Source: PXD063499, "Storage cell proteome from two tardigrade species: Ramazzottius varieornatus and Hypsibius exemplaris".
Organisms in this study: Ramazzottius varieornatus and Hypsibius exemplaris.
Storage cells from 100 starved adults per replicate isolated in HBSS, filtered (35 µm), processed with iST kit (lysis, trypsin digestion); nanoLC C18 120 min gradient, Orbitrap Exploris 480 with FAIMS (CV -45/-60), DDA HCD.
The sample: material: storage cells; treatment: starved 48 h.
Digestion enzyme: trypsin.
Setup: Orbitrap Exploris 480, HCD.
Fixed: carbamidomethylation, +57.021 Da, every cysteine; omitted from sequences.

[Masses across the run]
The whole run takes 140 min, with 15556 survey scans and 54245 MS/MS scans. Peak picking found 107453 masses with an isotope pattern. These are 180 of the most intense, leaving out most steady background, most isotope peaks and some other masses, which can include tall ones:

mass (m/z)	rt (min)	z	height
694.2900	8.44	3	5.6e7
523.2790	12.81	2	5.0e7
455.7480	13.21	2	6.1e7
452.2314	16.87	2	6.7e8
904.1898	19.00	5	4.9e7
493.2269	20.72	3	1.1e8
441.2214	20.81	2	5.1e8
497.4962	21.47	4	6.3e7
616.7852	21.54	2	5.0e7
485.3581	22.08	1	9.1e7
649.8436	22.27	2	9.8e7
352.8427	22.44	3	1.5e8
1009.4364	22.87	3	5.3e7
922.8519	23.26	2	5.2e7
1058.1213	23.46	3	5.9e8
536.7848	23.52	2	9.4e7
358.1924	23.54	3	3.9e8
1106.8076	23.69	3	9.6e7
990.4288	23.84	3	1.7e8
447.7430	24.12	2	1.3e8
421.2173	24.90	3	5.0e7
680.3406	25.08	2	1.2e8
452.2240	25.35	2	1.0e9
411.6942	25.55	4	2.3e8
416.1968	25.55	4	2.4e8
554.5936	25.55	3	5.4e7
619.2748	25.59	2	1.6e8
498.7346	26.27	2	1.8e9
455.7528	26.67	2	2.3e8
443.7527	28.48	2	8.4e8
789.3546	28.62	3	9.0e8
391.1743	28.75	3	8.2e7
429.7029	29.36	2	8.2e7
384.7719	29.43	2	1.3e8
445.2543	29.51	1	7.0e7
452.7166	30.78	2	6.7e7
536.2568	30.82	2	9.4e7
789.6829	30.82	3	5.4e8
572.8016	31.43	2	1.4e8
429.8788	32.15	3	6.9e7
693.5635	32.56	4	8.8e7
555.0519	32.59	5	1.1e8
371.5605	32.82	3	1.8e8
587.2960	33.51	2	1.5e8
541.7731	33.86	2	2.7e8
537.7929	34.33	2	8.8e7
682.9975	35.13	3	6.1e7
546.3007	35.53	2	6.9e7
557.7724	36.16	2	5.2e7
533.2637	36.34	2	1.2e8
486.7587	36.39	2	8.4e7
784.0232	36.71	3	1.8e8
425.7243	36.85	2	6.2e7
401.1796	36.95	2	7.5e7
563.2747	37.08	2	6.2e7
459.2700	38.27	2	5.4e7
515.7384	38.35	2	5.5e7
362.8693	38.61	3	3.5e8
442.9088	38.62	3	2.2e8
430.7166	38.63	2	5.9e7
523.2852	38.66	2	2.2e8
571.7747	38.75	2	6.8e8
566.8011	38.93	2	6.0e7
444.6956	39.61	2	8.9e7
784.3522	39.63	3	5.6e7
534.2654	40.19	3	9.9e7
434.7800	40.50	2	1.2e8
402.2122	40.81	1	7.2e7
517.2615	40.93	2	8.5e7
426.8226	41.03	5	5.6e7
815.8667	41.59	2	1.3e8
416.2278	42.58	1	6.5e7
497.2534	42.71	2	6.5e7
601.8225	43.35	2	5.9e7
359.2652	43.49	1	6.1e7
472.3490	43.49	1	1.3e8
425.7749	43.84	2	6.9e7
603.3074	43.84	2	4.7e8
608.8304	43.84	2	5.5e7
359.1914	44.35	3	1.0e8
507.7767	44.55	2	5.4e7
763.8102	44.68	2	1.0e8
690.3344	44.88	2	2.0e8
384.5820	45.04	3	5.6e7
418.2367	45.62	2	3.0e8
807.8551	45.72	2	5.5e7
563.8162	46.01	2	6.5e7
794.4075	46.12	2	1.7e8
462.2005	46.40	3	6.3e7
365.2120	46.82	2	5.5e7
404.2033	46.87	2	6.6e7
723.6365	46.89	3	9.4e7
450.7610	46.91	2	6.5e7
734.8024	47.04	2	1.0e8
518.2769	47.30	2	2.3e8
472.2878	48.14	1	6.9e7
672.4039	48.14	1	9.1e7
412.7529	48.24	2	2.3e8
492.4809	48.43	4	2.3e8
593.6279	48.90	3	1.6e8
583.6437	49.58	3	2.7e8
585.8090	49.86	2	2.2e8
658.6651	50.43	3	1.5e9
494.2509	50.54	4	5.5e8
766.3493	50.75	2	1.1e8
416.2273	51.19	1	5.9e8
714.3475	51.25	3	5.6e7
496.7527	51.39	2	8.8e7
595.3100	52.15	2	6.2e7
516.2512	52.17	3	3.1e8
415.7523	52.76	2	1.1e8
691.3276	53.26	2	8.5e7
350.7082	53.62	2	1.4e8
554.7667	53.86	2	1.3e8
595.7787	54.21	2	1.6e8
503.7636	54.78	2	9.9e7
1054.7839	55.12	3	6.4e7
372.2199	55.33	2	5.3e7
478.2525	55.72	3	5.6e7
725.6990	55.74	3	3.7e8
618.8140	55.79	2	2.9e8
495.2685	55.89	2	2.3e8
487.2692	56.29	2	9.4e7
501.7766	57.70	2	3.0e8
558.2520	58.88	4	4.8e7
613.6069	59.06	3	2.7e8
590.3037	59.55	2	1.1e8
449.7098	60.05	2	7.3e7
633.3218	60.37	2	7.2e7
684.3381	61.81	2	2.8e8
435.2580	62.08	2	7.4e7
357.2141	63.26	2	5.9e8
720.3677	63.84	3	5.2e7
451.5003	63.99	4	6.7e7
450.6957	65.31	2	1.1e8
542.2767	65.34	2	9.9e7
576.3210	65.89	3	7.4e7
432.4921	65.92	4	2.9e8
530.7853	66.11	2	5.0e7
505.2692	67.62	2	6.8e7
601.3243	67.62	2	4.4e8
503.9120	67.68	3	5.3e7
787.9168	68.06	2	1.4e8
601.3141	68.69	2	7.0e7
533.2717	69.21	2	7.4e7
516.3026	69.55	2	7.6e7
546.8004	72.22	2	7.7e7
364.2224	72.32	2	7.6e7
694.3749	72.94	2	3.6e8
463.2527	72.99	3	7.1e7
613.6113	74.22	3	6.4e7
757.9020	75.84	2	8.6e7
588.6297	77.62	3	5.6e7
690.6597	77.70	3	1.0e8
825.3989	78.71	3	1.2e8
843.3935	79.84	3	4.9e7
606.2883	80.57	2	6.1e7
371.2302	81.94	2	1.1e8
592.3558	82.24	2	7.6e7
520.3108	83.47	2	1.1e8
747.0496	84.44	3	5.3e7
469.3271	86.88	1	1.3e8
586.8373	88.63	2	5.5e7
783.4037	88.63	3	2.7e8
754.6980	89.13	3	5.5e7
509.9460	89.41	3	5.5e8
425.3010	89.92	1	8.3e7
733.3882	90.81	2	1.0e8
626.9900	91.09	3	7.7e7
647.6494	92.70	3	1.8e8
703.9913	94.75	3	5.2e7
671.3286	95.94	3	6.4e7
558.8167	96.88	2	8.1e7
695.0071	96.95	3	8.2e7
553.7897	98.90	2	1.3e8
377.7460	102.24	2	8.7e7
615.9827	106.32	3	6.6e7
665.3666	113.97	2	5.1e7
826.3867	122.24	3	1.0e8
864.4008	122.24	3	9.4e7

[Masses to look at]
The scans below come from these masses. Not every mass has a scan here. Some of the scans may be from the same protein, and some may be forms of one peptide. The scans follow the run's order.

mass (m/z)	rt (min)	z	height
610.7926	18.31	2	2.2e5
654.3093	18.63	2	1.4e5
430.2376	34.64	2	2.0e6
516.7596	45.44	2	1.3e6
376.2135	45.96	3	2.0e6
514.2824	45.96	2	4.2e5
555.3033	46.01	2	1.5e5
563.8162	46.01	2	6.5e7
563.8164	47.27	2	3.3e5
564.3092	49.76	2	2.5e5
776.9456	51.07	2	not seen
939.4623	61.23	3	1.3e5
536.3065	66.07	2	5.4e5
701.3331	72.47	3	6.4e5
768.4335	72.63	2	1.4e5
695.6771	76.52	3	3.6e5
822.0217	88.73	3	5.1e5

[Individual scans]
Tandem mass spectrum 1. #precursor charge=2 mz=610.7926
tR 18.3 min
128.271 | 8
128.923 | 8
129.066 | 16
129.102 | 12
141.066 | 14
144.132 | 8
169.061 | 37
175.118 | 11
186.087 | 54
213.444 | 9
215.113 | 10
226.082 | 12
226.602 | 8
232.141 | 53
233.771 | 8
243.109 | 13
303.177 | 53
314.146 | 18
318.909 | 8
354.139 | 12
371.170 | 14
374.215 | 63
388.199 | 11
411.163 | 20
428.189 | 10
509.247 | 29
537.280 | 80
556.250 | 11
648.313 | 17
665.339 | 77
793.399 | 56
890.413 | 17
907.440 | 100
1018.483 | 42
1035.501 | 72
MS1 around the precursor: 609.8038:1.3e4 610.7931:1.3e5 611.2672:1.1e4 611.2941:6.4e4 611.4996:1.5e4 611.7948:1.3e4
Marked peaks: 175.118 is y1, 232.141 is y2, 303.177 is y3, 374.215 is y4, 537.280 is y5, 665.339 is y6, 793.399 is y7, 907.440 is y8, 1035.501 is y9, 186.087 is b2, 314.146 is b3, 428.189 is b4, 556.250 is b5, 215.113 is y2-NH3, 648.313 is y6-NH3, 890.413 is y8-NH3, 1018.483 is y9-NH3, 169.061 is b2-NH3, 411.163 is b4-NH3, 129.066 is int. AG, 243.109 is int. QN, 371.170 is int. QQN
Interpretation: GQQNQQYAAGR
How sure: 99%
From: Uncharacterized protein (RvY_15624-1, A0A1D1VWR4)

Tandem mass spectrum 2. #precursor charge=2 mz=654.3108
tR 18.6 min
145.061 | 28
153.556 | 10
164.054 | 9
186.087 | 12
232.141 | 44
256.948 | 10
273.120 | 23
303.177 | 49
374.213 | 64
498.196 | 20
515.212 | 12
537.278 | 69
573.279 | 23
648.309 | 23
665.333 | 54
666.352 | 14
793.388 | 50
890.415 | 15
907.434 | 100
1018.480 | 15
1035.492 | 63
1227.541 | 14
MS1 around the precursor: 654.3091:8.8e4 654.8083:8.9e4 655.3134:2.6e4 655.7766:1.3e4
Compared with scan 1, this peptide measures about 87.04 Da heavier. The peaks in common include that scan's y2, y3, y4, y5, y6, y7, y8 and y9. Moved by the same mass: scan 1's b2 to 273.120 (b3 here).
Marked peaks: 232.141 is y2, 303.177 is y3, 374.213 is y4, 537.278 is y5, 665.333 is y6, 793.388 is y7, 907.434 is y8, 1035.492 is y9, 145.061 is b2, 273.120 is b3, 515.212 is b5, 648.309 is y6-NH3, 890.415 is y8-NH3, 1018.480 is y9-NH3, 498.196 is b5-NH3, 186.087 is int. GQ
Interpretation: SGQQNQQYAAGR
How sure: 99%
From: Uncharacterized protein (RvY_15624-1, A0A1D1VWR4)

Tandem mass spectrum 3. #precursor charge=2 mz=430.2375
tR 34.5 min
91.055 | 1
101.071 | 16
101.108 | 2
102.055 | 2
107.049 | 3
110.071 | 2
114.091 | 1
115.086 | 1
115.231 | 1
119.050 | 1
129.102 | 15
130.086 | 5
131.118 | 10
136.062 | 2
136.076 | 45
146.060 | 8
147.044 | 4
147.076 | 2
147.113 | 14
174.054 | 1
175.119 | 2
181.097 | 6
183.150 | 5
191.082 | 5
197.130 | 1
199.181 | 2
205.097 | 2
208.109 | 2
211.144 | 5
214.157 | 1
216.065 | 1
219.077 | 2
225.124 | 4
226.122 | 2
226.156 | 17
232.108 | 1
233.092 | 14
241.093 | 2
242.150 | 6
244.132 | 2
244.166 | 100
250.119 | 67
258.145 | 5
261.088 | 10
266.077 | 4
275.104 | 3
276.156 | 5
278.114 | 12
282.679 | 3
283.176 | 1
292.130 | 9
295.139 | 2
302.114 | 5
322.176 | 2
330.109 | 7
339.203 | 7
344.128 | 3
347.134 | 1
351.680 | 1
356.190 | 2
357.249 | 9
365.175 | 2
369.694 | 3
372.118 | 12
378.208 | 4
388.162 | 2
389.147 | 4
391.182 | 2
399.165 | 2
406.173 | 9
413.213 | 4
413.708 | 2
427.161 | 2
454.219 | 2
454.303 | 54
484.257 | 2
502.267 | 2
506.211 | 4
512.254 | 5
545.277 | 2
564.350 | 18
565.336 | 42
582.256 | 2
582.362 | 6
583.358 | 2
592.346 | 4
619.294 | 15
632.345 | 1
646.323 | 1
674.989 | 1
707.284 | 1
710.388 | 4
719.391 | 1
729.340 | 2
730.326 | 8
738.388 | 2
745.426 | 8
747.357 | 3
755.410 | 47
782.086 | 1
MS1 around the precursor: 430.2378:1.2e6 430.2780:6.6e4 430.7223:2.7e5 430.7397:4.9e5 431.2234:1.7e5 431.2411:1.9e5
Marked peaks: 147.113 is y1, 244.166 is y2, 357.249 is y3, 454.303 is y4, 582.362 is y5, 745.426 is y6, 278.114 is b2, 406.173 is b3, 129.102 is y1-H2O, 130.086 is y1-NH3, 226.156 is y2-H2O, 565.336 is y5-NH3, 261.088 is b2-NH3, 388.162 is b3-H2O, 389.147 is b3-NH3, 250.119 is a2, 183.150 is int. PL-CO, 211.144 is int. PL, 292.130 is int. YQ, 339.203 is int. QPL, 502.267 is int. YQPL, 101.071 is imm Q, 101.108 is imm K, 136.076 is imm Y
Interpretation: NYQPLPK
How sure: 99%
From: Uncharacterized protein (RvY_15624-1, A0A1D1VWR4)

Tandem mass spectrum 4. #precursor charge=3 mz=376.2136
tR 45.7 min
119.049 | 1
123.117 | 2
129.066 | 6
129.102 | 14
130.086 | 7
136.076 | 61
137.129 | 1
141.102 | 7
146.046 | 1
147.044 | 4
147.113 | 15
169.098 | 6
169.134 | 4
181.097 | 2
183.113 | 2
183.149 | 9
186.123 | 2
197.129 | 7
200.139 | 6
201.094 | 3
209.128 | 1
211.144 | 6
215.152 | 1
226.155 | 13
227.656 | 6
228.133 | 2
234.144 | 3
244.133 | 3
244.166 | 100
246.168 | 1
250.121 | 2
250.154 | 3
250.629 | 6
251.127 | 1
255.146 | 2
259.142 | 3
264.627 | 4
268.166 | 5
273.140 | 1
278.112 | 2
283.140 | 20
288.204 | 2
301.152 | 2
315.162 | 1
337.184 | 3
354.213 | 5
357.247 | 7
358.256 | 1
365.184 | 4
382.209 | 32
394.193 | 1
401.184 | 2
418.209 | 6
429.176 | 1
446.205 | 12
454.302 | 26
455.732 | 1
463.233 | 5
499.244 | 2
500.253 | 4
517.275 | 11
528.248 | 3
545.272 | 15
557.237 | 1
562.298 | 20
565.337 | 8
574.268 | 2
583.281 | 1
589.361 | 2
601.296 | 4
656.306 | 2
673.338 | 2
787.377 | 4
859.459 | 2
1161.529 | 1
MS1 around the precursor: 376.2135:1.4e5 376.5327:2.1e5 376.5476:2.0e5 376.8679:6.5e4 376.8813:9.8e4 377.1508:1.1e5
Relative to scan 3, the neutral mass is about 267.16 Da heavier. The peaks in common include that scan's y1, y2, y3 and y4. Shifted by that mass: that scan's b2 to 545.272 (b5 here).
Marked peaks: 147.113 is y1, 244.166 is y2, 357.247 is y3, 454.302 is y4, 227.656 is y4^2, 197.129 is b2, 268.166 is b3, 382.209 is b4, 545.272 is b5, 129.102 is y1-H2O, 130.086 is y1-NH3, 226.155 is y2-H2O, 565.337 is y5-NH3, 250.154 is b3-H2O, 365.184 is b4-NH3, 528.248 is b5-NH3, 656.306 is b6-NH3, 169.134 is a2, 354.213 is a4, 517.275 is a5, 141.102 is int. PA-CO, 169.098 is int. PA, 183.149 is int. PL-CO, 211.144 is int. PL, 250.121 is int. NY-CO, 278.112 is int. NY, 283.140 is int. PAN, 446.205 is int. PANY, 136.076 is imm Y
Interpretation: VPANYQPLPK
How sure: 99%
From: Uncharacterized protein (RvY_15624-1, A0A1D1VWR4)

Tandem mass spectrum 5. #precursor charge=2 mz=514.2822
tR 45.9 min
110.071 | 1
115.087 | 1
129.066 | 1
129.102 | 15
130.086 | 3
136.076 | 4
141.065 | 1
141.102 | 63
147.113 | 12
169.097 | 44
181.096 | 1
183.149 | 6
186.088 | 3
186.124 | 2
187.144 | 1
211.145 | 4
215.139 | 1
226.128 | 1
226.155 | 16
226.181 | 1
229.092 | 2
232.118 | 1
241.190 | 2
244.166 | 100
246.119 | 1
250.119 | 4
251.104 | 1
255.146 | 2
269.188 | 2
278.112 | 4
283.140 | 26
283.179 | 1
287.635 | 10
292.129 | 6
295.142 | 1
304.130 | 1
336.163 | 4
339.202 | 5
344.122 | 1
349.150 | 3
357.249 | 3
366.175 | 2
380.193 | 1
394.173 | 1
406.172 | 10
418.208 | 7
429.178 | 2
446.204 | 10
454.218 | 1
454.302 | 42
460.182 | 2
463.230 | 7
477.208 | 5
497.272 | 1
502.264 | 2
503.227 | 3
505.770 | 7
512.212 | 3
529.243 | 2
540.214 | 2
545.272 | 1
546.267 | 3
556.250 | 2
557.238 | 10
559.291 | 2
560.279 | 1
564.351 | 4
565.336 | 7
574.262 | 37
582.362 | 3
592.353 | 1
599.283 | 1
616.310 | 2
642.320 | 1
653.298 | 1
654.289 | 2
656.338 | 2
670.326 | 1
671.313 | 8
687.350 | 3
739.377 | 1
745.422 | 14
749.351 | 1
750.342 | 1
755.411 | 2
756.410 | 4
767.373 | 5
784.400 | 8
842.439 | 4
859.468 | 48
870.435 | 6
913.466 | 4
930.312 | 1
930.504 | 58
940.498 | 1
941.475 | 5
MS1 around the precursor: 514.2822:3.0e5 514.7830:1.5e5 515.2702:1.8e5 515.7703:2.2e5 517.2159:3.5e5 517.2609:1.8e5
Compared with scan 4, the neutral mass is about 99.07 Da lighter. The two peak together, so the shorter may have broken off the longer in the ion source. Shared peaks include that scan's y1, y2, y3 and y4. Moved by the same mass: that scan's b3 to 169.097 (b2 here), b4 to 283.140 (b3 here), b5 to 446.204 (b4 here).
Marked peaks: 147.113 is y1, 244.166 is y2, 357.249 is y3, 454.302 is y4, 582.362 is y5, 745.422 is y6, 859.468 is y7, 930.504 is y8, 169.097 is b2, 283.140 is b3, 446.204 is b4, 574.262 is b5, 671.313 is b6, 784.400 is b7, 129.102 is y1-H2O, 130.086 is y1-NH3, 226.155 is y2-H2O, 565.336 is y5-NH3, 842.439 is y7-NH3, 429.178 is b4-NH3, 556.250 is b5-H2O, 557.238 is b5-NH3, 653.298 is b6-H2O, 654.289 is b6-NH3, 767.373 is b7-NH3, 141.102 is a2, 255.146 is a3, 418.208 is a4, 546.267 is a5, 505.770 is p-NH3^2, 183.149 is int. PL-CO, 186.088 is int. AN, 211.145 is int. PL, 250.119 is int. NY-CO, 278.112 is int. NY, 292.129 is int. YQ, 339.202 is int. QPL, 349.150 is int. ANY, 406.172 is int. NYQ, 477.208 is int. ANYQ, 502.264 is int. YQPL, 503.227 is int. NYQP, 136.076 is imm Y
Interpretation: PANYQPLPK
How sure: 99%
From: Uncharacterized protein (RvY_15624-1, A0A1D1VWR4)

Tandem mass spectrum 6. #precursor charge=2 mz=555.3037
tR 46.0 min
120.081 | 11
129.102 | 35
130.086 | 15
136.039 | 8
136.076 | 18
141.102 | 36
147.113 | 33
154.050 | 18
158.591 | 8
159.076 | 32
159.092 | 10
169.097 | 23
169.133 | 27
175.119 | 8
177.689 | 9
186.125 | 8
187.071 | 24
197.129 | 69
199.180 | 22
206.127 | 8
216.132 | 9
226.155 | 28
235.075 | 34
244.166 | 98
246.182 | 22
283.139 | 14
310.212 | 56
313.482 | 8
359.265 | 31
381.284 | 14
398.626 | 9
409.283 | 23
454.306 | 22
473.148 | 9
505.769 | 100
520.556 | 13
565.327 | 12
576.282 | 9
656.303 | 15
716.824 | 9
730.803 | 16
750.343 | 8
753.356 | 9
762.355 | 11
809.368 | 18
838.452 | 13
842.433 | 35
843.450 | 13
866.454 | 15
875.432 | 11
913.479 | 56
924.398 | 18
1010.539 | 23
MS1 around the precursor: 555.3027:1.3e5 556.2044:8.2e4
Marked peaks: 147.113 is y1, 244.166 is y2, 454.306 is y4, 842.433 is y7, 913.479 is y8, 1010.539 is y9, 505.769 is y9^2, 197.129 is b2, 656.303 is b6, 753.356 is b7, 866.454 is b8, 129.102 is y1-H2O, 130.086 is y1-NH3, 226.155 is y2-H2O, 565.327 is y5-NH3, 169.133 is a2, 838.452 is a8, 141.102 is int. PA-CO, 169.097 is int. PA, 136.076 is imm Y
Interpretation: VPAN[-17.0265]YQPLPK
How sure: 40%
Runners-up: VPANYQ[-17.0265]PLPK 35%
Positional isomers that this scan does not fully resolve.
From: Uncharacterized protein (RvY_15624-1, A0A1D1VWR4), if the peptide is right

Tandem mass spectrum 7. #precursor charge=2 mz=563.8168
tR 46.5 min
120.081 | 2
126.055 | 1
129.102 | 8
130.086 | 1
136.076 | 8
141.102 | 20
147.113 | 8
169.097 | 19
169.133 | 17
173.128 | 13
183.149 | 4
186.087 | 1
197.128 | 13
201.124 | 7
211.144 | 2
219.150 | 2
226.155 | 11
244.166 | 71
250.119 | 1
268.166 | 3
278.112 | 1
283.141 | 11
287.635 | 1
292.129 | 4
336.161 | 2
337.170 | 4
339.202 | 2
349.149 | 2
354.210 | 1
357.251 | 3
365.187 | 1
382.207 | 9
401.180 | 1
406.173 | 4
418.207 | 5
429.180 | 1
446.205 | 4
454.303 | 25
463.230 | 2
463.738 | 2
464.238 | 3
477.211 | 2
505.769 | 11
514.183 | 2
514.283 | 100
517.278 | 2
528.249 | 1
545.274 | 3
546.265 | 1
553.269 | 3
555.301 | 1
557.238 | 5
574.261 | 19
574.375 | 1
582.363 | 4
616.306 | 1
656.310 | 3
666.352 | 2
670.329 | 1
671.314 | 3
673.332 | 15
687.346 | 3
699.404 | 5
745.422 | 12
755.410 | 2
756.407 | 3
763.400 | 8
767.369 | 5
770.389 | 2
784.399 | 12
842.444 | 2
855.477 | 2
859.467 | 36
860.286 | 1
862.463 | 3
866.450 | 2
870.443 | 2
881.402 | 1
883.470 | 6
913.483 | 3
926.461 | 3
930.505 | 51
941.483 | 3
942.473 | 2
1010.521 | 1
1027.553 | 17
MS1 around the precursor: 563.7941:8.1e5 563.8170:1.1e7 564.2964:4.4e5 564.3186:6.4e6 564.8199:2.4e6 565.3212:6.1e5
Same neutral mass as scan 4, at another charge. Recurring here: that scan's b2, b3, b4, b5, y1, y2, y3 and y4.
Marked peaks: 147.113 is y1, 244.166 is y2, 357.251 is y3, 454.303 is y4, 582.363 is y5, 745.422 is y6, 859.467 is y7, 930.505 is y8, 1027.553 is y9, 514.283 is y9^2, 197.128 is b2, 268.166 is b3, 382.207 is b4, 545.274 is b5, 673.332 is b6, 770.389 is b7, 883.470 is b8, 129.102 is y1-H2O, 130.086 is y1-NH3, 226.155 is y2-H2O, 842.444 is y7-NH3, 913.483 is y8-NH3, 1010.521 is y9-NH3, 505.769 is y9-NH3^2, 528.249 is b5-NH3, 656.310 is b6-NH3, 866.450 is b8-NH3, 169.133 is a2, 517.278 is a5, 855.477 is a8, 555.301 is p-NH3^2, 141.102 is int. PA-CO, 169.097 is int. PA, 183.149 is int. PL-CO, 186.087 is int. AN, 211.144 is int. PL, 250.119 is int. NY-CO, 278.112 is int. NY, 283.141 is int. PAN, 292.129 is int. YQ, 339.202 is int. QPL, 349.149 is int. ANY, 406.173 is int. NYQ, 446.205 is int. PANY, 477.211 is int. ANYQ, 574.261 is int. PANYQ, 671.314 is int. PANYQP, 136.076 is imm Y
Interpretation: VPANYQPLPK
How sure: 99%
From: Uncharacterized protein (RvY_15624-1, A0A1D1VWR4)

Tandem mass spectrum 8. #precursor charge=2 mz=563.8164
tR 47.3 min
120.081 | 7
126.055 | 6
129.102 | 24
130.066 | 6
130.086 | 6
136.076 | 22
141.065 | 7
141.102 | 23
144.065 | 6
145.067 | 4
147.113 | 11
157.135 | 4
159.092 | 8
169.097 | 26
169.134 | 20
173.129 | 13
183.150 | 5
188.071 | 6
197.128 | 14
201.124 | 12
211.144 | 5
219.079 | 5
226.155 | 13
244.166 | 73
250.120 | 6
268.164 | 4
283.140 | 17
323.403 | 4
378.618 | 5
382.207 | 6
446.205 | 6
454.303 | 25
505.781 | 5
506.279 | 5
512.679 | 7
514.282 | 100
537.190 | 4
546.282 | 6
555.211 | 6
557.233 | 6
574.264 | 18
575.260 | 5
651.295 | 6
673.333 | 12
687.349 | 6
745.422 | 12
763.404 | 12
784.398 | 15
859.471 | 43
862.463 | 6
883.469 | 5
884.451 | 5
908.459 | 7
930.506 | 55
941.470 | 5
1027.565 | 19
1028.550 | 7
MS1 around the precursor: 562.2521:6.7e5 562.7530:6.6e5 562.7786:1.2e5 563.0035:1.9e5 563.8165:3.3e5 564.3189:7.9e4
The same neutral mass as scan 4, in a different charge state, but 2 min later. The peaks in common include that scan's b2, b3, b4, y1, y2 and y4.
Marked peaks: 147.113 is y1, 244.166 is y2, 454.303 is y4, 745.422 is y6, 859.471 is y7, 930.506 is y8, 1027.565 is y9, 514.282 is y9^2, 197.128 is b2, 268.164 is b3, 382.207 is b4, 673.333 is b6, 883.469 is b8, 129.102 is y1-H2O, 130.086 is y1-NH3, 226.155 is y2-H2O, 169.134 is a2, 141.102 is int. PA-CO, 169.097 is int. PA, 183.150 is int. PL-CO, 211.144 is int. PL, 283.140 is int. PAN, 446.205 is int. PANY, 574.264 is int. PANYQ, 136.076 is imm Y
Interpretation: VPANYQPLPK
How sure: 99%
From: Uncharacterized protein (RvY_15624-1, A0A1D1VWR4)

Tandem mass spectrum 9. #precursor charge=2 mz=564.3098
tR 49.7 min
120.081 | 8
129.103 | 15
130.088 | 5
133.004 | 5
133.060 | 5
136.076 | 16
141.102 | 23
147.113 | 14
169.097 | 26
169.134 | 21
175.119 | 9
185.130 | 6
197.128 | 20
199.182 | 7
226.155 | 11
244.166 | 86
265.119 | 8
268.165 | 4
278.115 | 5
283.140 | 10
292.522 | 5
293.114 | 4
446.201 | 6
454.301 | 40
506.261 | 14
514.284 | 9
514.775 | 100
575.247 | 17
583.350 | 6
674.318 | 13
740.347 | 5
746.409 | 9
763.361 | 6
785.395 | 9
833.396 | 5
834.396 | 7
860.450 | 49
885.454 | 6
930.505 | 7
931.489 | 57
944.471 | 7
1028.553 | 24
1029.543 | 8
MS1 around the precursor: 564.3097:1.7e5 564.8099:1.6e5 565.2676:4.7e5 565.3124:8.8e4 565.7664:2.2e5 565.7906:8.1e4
Compared with scan 7, this peptide measures about 0.99 Da heavier. Recurring here: that scan's b2, b3, y1, y2 and y4. Moved by the same mass: scan 7's b6 to 674.318, y5 to 583.350, y6 to 746.409, y7 to 860.450, y8 to 931.489.
Marked peaks: 147.113 is y1, 244.166 is y2, 454.301 is y4, 583.350 is y5, 746.409 is y6, 860.450 is y7, 931.489 is y8, 514.775 is y9^2, 197.128 is b2, 268.165 is b3, 674.318 is b6, 129.103 is y1-H2O, 130.088 is y1-NH3, 226.155 is y2-H2O, 506.261 is y9-NH3^2, 169.134 is a2, 141.102 is int. PA-CO, 169.097 is int. PA, 265.119 is int. YQ[+0.9840]-CO, 278.115 is int. NY, 283.140 is int. PAN, 293.114 is int. YQ[+0.9840], 446.201 is int. PANY, 575.247 is int. PANYQ[+0.9840], 136.076 is imm Y
Interpretation: VPANYQ[+0.9840]PLPK
How sure: 98%
From: Uncharacterized protein (RvY_15624-1, A0A1D1VWR4)

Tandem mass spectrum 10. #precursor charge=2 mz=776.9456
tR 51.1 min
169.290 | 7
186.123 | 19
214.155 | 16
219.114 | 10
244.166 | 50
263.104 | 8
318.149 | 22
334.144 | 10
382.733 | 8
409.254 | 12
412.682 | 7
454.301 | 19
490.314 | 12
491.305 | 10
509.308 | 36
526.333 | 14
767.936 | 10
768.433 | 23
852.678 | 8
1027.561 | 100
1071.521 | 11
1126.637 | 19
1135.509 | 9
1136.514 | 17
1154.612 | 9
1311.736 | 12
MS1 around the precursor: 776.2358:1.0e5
Compared with scan 7, the neutral mass is about 426.26 Da heavier. The peaks in common include that scan's y2, y4 and y9.
Marked peaks: 244.166 is y2, 454.301 is y4, 1027.561 is y9, 1126.637 is y10, 1311.736 is y12, 526.333 is b5, 409.254 is b4-H2O, 509.308 is b5-NH3, 214.155 is a2, 767.936 is p-H2O^2, 768.433 is p-NH3^2, 186.123 is int. GK
Interpretation: QLGKVPANYQPLPK
How sure: 90%
From: Uncharacterized protein (RvY_15624-1, A0A1D1VWR4)

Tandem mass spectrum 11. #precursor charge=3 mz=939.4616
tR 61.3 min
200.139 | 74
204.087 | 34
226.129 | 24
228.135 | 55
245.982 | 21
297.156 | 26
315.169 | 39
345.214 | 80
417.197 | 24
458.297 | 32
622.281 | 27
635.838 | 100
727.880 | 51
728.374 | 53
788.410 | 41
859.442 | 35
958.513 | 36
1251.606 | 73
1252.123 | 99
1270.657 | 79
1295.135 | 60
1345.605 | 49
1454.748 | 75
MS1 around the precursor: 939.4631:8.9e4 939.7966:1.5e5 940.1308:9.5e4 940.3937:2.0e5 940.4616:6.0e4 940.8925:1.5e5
Marked peaks: 345.214 is y3, 458.297 is y4, 788.410 is y7, 859.442 is y8, 958.513 is y9, 1270.657 is y12, 635.838 is y12^2, 1454.748 is y14, 727.880 is y14^2, 1251.606 is y25^2, 1295.135 is y26^2, 228.135 is b2, 315.169 is b3, 297.156 is b3-H2O, 622.281 is b13-H2O^2, 1345.605 is b14-NH3, 200.139 is a2
Interpretation: QVSPPGAEHAATDTPSPSQVAQSDLPTK
How sure: 90%
From: PPM-type phosphatase domain-containing protein (RvY_11117-1, A0A1D1VF16)

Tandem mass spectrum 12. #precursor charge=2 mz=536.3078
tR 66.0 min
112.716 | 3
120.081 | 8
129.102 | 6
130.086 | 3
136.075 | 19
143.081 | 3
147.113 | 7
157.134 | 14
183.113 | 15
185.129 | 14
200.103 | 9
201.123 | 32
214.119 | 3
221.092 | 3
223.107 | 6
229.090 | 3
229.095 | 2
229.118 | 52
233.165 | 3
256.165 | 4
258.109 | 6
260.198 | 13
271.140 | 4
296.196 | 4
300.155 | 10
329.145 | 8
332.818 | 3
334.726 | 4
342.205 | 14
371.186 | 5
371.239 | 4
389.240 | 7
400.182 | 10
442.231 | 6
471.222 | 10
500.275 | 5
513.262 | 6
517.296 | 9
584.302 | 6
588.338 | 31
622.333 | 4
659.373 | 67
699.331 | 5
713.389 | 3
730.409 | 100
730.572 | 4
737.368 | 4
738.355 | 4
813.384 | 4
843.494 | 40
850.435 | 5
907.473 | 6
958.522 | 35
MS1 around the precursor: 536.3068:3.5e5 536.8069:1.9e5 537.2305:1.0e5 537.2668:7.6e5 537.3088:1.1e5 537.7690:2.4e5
Marked peaks: 147.113 is y1, 260.198 is y2, 389.240 is y3, 517.296 is y4, 588.338 is y5, 659.373 is y6, 730.409 is y7, 843.494 is y8, 958.522 is y9, 229.118 is b2, 342.205 is b3, 129.102 is y1-H2O, 130.086 is y1-NH3, 500.275 is y4-NH3, 713.389 is y7-NH3, 201.123 is a2, 143.081 is int. AA, 157.134 is int. IA-CO, 185.129 is int. IA, 200.103 is int. AQ, 214.119 is int. AAA, 256.165 is int. IAA, 258.109 is int. QE, 271.140 is int. AAQ, 300.155 is int. DIA, 329.145 is int. AQE, 400.182 is int. AAQE, 442.231 is int. AQEL
Interpretation: LDIAAAQELK
How sure: 99%
From: PPM-type phosphatase domain-containing protein (RvY_11117-1, A0A1D1VF16)

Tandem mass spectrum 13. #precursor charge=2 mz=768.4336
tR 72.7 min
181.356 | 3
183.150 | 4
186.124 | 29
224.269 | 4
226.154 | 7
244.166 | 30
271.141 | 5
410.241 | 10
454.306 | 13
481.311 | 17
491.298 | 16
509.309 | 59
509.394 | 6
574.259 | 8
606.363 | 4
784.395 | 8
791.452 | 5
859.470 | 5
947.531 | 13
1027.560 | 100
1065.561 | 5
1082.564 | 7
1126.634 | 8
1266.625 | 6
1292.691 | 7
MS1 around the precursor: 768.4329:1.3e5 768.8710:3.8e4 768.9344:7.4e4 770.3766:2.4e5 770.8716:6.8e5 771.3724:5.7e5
Compared with scan 10, this peptide measures about 17.02 Da lighter. Recurring here: that scan's y2, y4, y9 and y10. Moved by the same mass: scan 10's b5 to 509.309.
Marked peaks: 244.166 is y2, 454.306 is y4, 859.470 is y7, 1027.560 is y9, 1126.634 is y10, 410.241 is b4, 509.309 is b5, 606.363 is b6, 1082.564 is b10, 1292.691 is b12, 226.154 is y2-H2O, 491.298 is b5-H2O, 481.311 is a5, 186.124 is int. GK, 574.259 is int. PANYQ
Interpretation: [-17.0265]-QLGKVPANYQPLPK
How sure: 99%
From: Uncharacterized protein (RvY_15624-1, A0A1D1VWR4)

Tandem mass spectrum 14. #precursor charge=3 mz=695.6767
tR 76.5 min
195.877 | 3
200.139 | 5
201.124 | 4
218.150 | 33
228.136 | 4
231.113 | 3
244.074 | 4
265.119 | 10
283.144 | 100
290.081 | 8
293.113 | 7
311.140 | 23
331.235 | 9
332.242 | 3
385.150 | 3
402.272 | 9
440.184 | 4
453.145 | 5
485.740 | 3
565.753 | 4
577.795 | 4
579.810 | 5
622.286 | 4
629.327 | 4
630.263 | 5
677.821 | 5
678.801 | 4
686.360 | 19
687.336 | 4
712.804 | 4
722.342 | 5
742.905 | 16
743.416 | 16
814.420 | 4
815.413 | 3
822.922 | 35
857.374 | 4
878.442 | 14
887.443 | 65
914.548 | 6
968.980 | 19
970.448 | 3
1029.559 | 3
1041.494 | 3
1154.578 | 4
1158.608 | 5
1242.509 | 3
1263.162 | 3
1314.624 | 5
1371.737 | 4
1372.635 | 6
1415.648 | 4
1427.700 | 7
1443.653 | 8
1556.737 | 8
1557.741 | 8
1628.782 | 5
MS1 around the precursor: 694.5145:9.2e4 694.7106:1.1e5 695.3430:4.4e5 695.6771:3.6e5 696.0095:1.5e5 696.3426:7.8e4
Marked peaks: 218.150 is y2, 331.235 is y3, 402.272 is y4, 914.548 is y8, 1029.559 is y9, 1158.608 is y10, 579.810 is y10^2, 1371.737 is y12, 686.360 is y12^2, 742.905 is y13^2, 822.922 is y14^2, 887.443 is y15^2, 968.980 is y16^2, 311.140 is b2, 440.184 is b3, 200.139 is y2-H2O, 201.124 is y2-NH3, 814.420 is y14-NH3^2, 878.442 is y15-H2O^2, 283.144 is a2, 228.136 is int. LN, 265.119 is int. YE-CO, 290.081 is int. EC, 293.113 is int. YE, 453.145 is int. YEC
Interpretation: FYECLNVEDRENLALAK with an M+1 precursor
How sure: 99%
From: Uncharacterized protein (RvY_15624-1, A0A1D1VWR4)

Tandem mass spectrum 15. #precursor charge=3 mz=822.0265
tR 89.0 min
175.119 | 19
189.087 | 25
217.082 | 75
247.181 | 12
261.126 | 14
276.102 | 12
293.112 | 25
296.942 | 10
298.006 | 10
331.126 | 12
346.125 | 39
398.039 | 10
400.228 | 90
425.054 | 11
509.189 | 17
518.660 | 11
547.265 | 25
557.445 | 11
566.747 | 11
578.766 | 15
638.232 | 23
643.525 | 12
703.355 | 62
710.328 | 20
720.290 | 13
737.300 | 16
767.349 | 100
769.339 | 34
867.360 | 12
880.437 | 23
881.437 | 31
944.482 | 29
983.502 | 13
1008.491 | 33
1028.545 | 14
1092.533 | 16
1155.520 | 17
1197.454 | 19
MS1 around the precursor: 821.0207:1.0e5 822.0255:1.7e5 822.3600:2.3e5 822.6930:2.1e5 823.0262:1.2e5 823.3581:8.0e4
Marked peaks: 175.119 is y1, 400.228 is y3, 547.265 is y4, 710.328 is y5, 767.349 is y6, 880.437 is y7, 1008.491 is y8, 1155.520 is y9, 217.082 is b2, 346.125 is b3, 509.189 is b4, 638.232 is b5, 737.300 is b6, 703.355 is y6-CH4SO, 189.087 is a2, 261.126 is int. LM[+15.9949], 276.102 is int. M[+15.9949]Q, 293.112 is int. EY, 331.126 is int. ESN
Interpretation: SEEYEVESNELM[+15.9949]QLGYM[+15.9949]PQR
How sure: 99%
From: Uncharacterized protein (RvY_15624-1, A0A1D1VWR4)

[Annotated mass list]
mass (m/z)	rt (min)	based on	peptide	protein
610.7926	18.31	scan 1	GQQNQQYAAGR	Uncharacterized protein (A0A1D1VWR4)
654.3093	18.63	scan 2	SGQQNQQYAAGR	Uncharacterized protein (A0A1D1VWR4)
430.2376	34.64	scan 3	NYQPLPK	Uncharacterized protein (A0A1D1VWR4)
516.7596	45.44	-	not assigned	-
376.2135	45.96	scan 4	VPANYQPLPK	Uncharacterized protein (A0A1D1VWR4)
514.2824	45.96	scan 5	PANYQPLPK	Uncharacterized protein (A0A1D1VWR4)
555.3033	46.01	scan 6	VPAN[-17.0265]YQPLPK (only a guess)	Uncharacterized protein (A0A1D1VWR4), if the peptide is right
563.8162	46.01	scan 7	VPANYQPLPK	Uncharacterized protein (A0A1D1VWR4)
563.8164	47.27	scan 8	VPANYQPLPK	Uncharacterized protein (A0A1D1VWR4)
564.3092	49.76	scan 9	VPANYQ[+0.9840]PLPK	Uncharacterized protein (A0A1D1VWR4)
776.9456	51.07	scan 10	QLGKVPANYQPLPK	Uncharacterized protein (A0A1D1VWR4)
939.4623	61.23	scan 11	QVSPPGAEHAATDTPSPSQVAQSDLPTK	PPM-type phosphatase domain-containing protein (A0A1D1VF16)
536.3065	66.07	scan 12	LDIAAAQELK	PPM-type phosphatase domain-containing protein (A0A1D1VF16)
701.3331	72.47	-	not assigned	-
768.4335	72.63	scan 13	[-17.0265]-QLGKVPANYQPLPK	Uncharacterized protein (A0A1D1VWR4)
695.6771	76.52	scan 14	FYECLNVEDRENLALAK with an M+1 precursor	Uncharacterized protein (A0A1D1VWR4)
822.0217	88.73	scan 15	SEEYEVESNELM[+15.9949]QLGYM[+15.9949]PQR	Uncharacterized protein (A0A1D1VWR4)

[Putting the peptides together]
- Scans 1, 2, 3, 4, 5, 7, 8, 9, 10, 13, 14 and 15: 8 peptides of Uncharacterized protein (RvY_15624-1, A0A1D1VWR4). These scans cover residues 53-64, 188-218 and 224-243 of its 392 residues. Scan 6 may belong here too.
- Scans 11 and 12: 2 peptides of PPM-type phosphatase domain-containing protein (RvY_11117-1, A0A1D1VF16). These scans cover residues 400-427 and 443-452 of its 464 residues.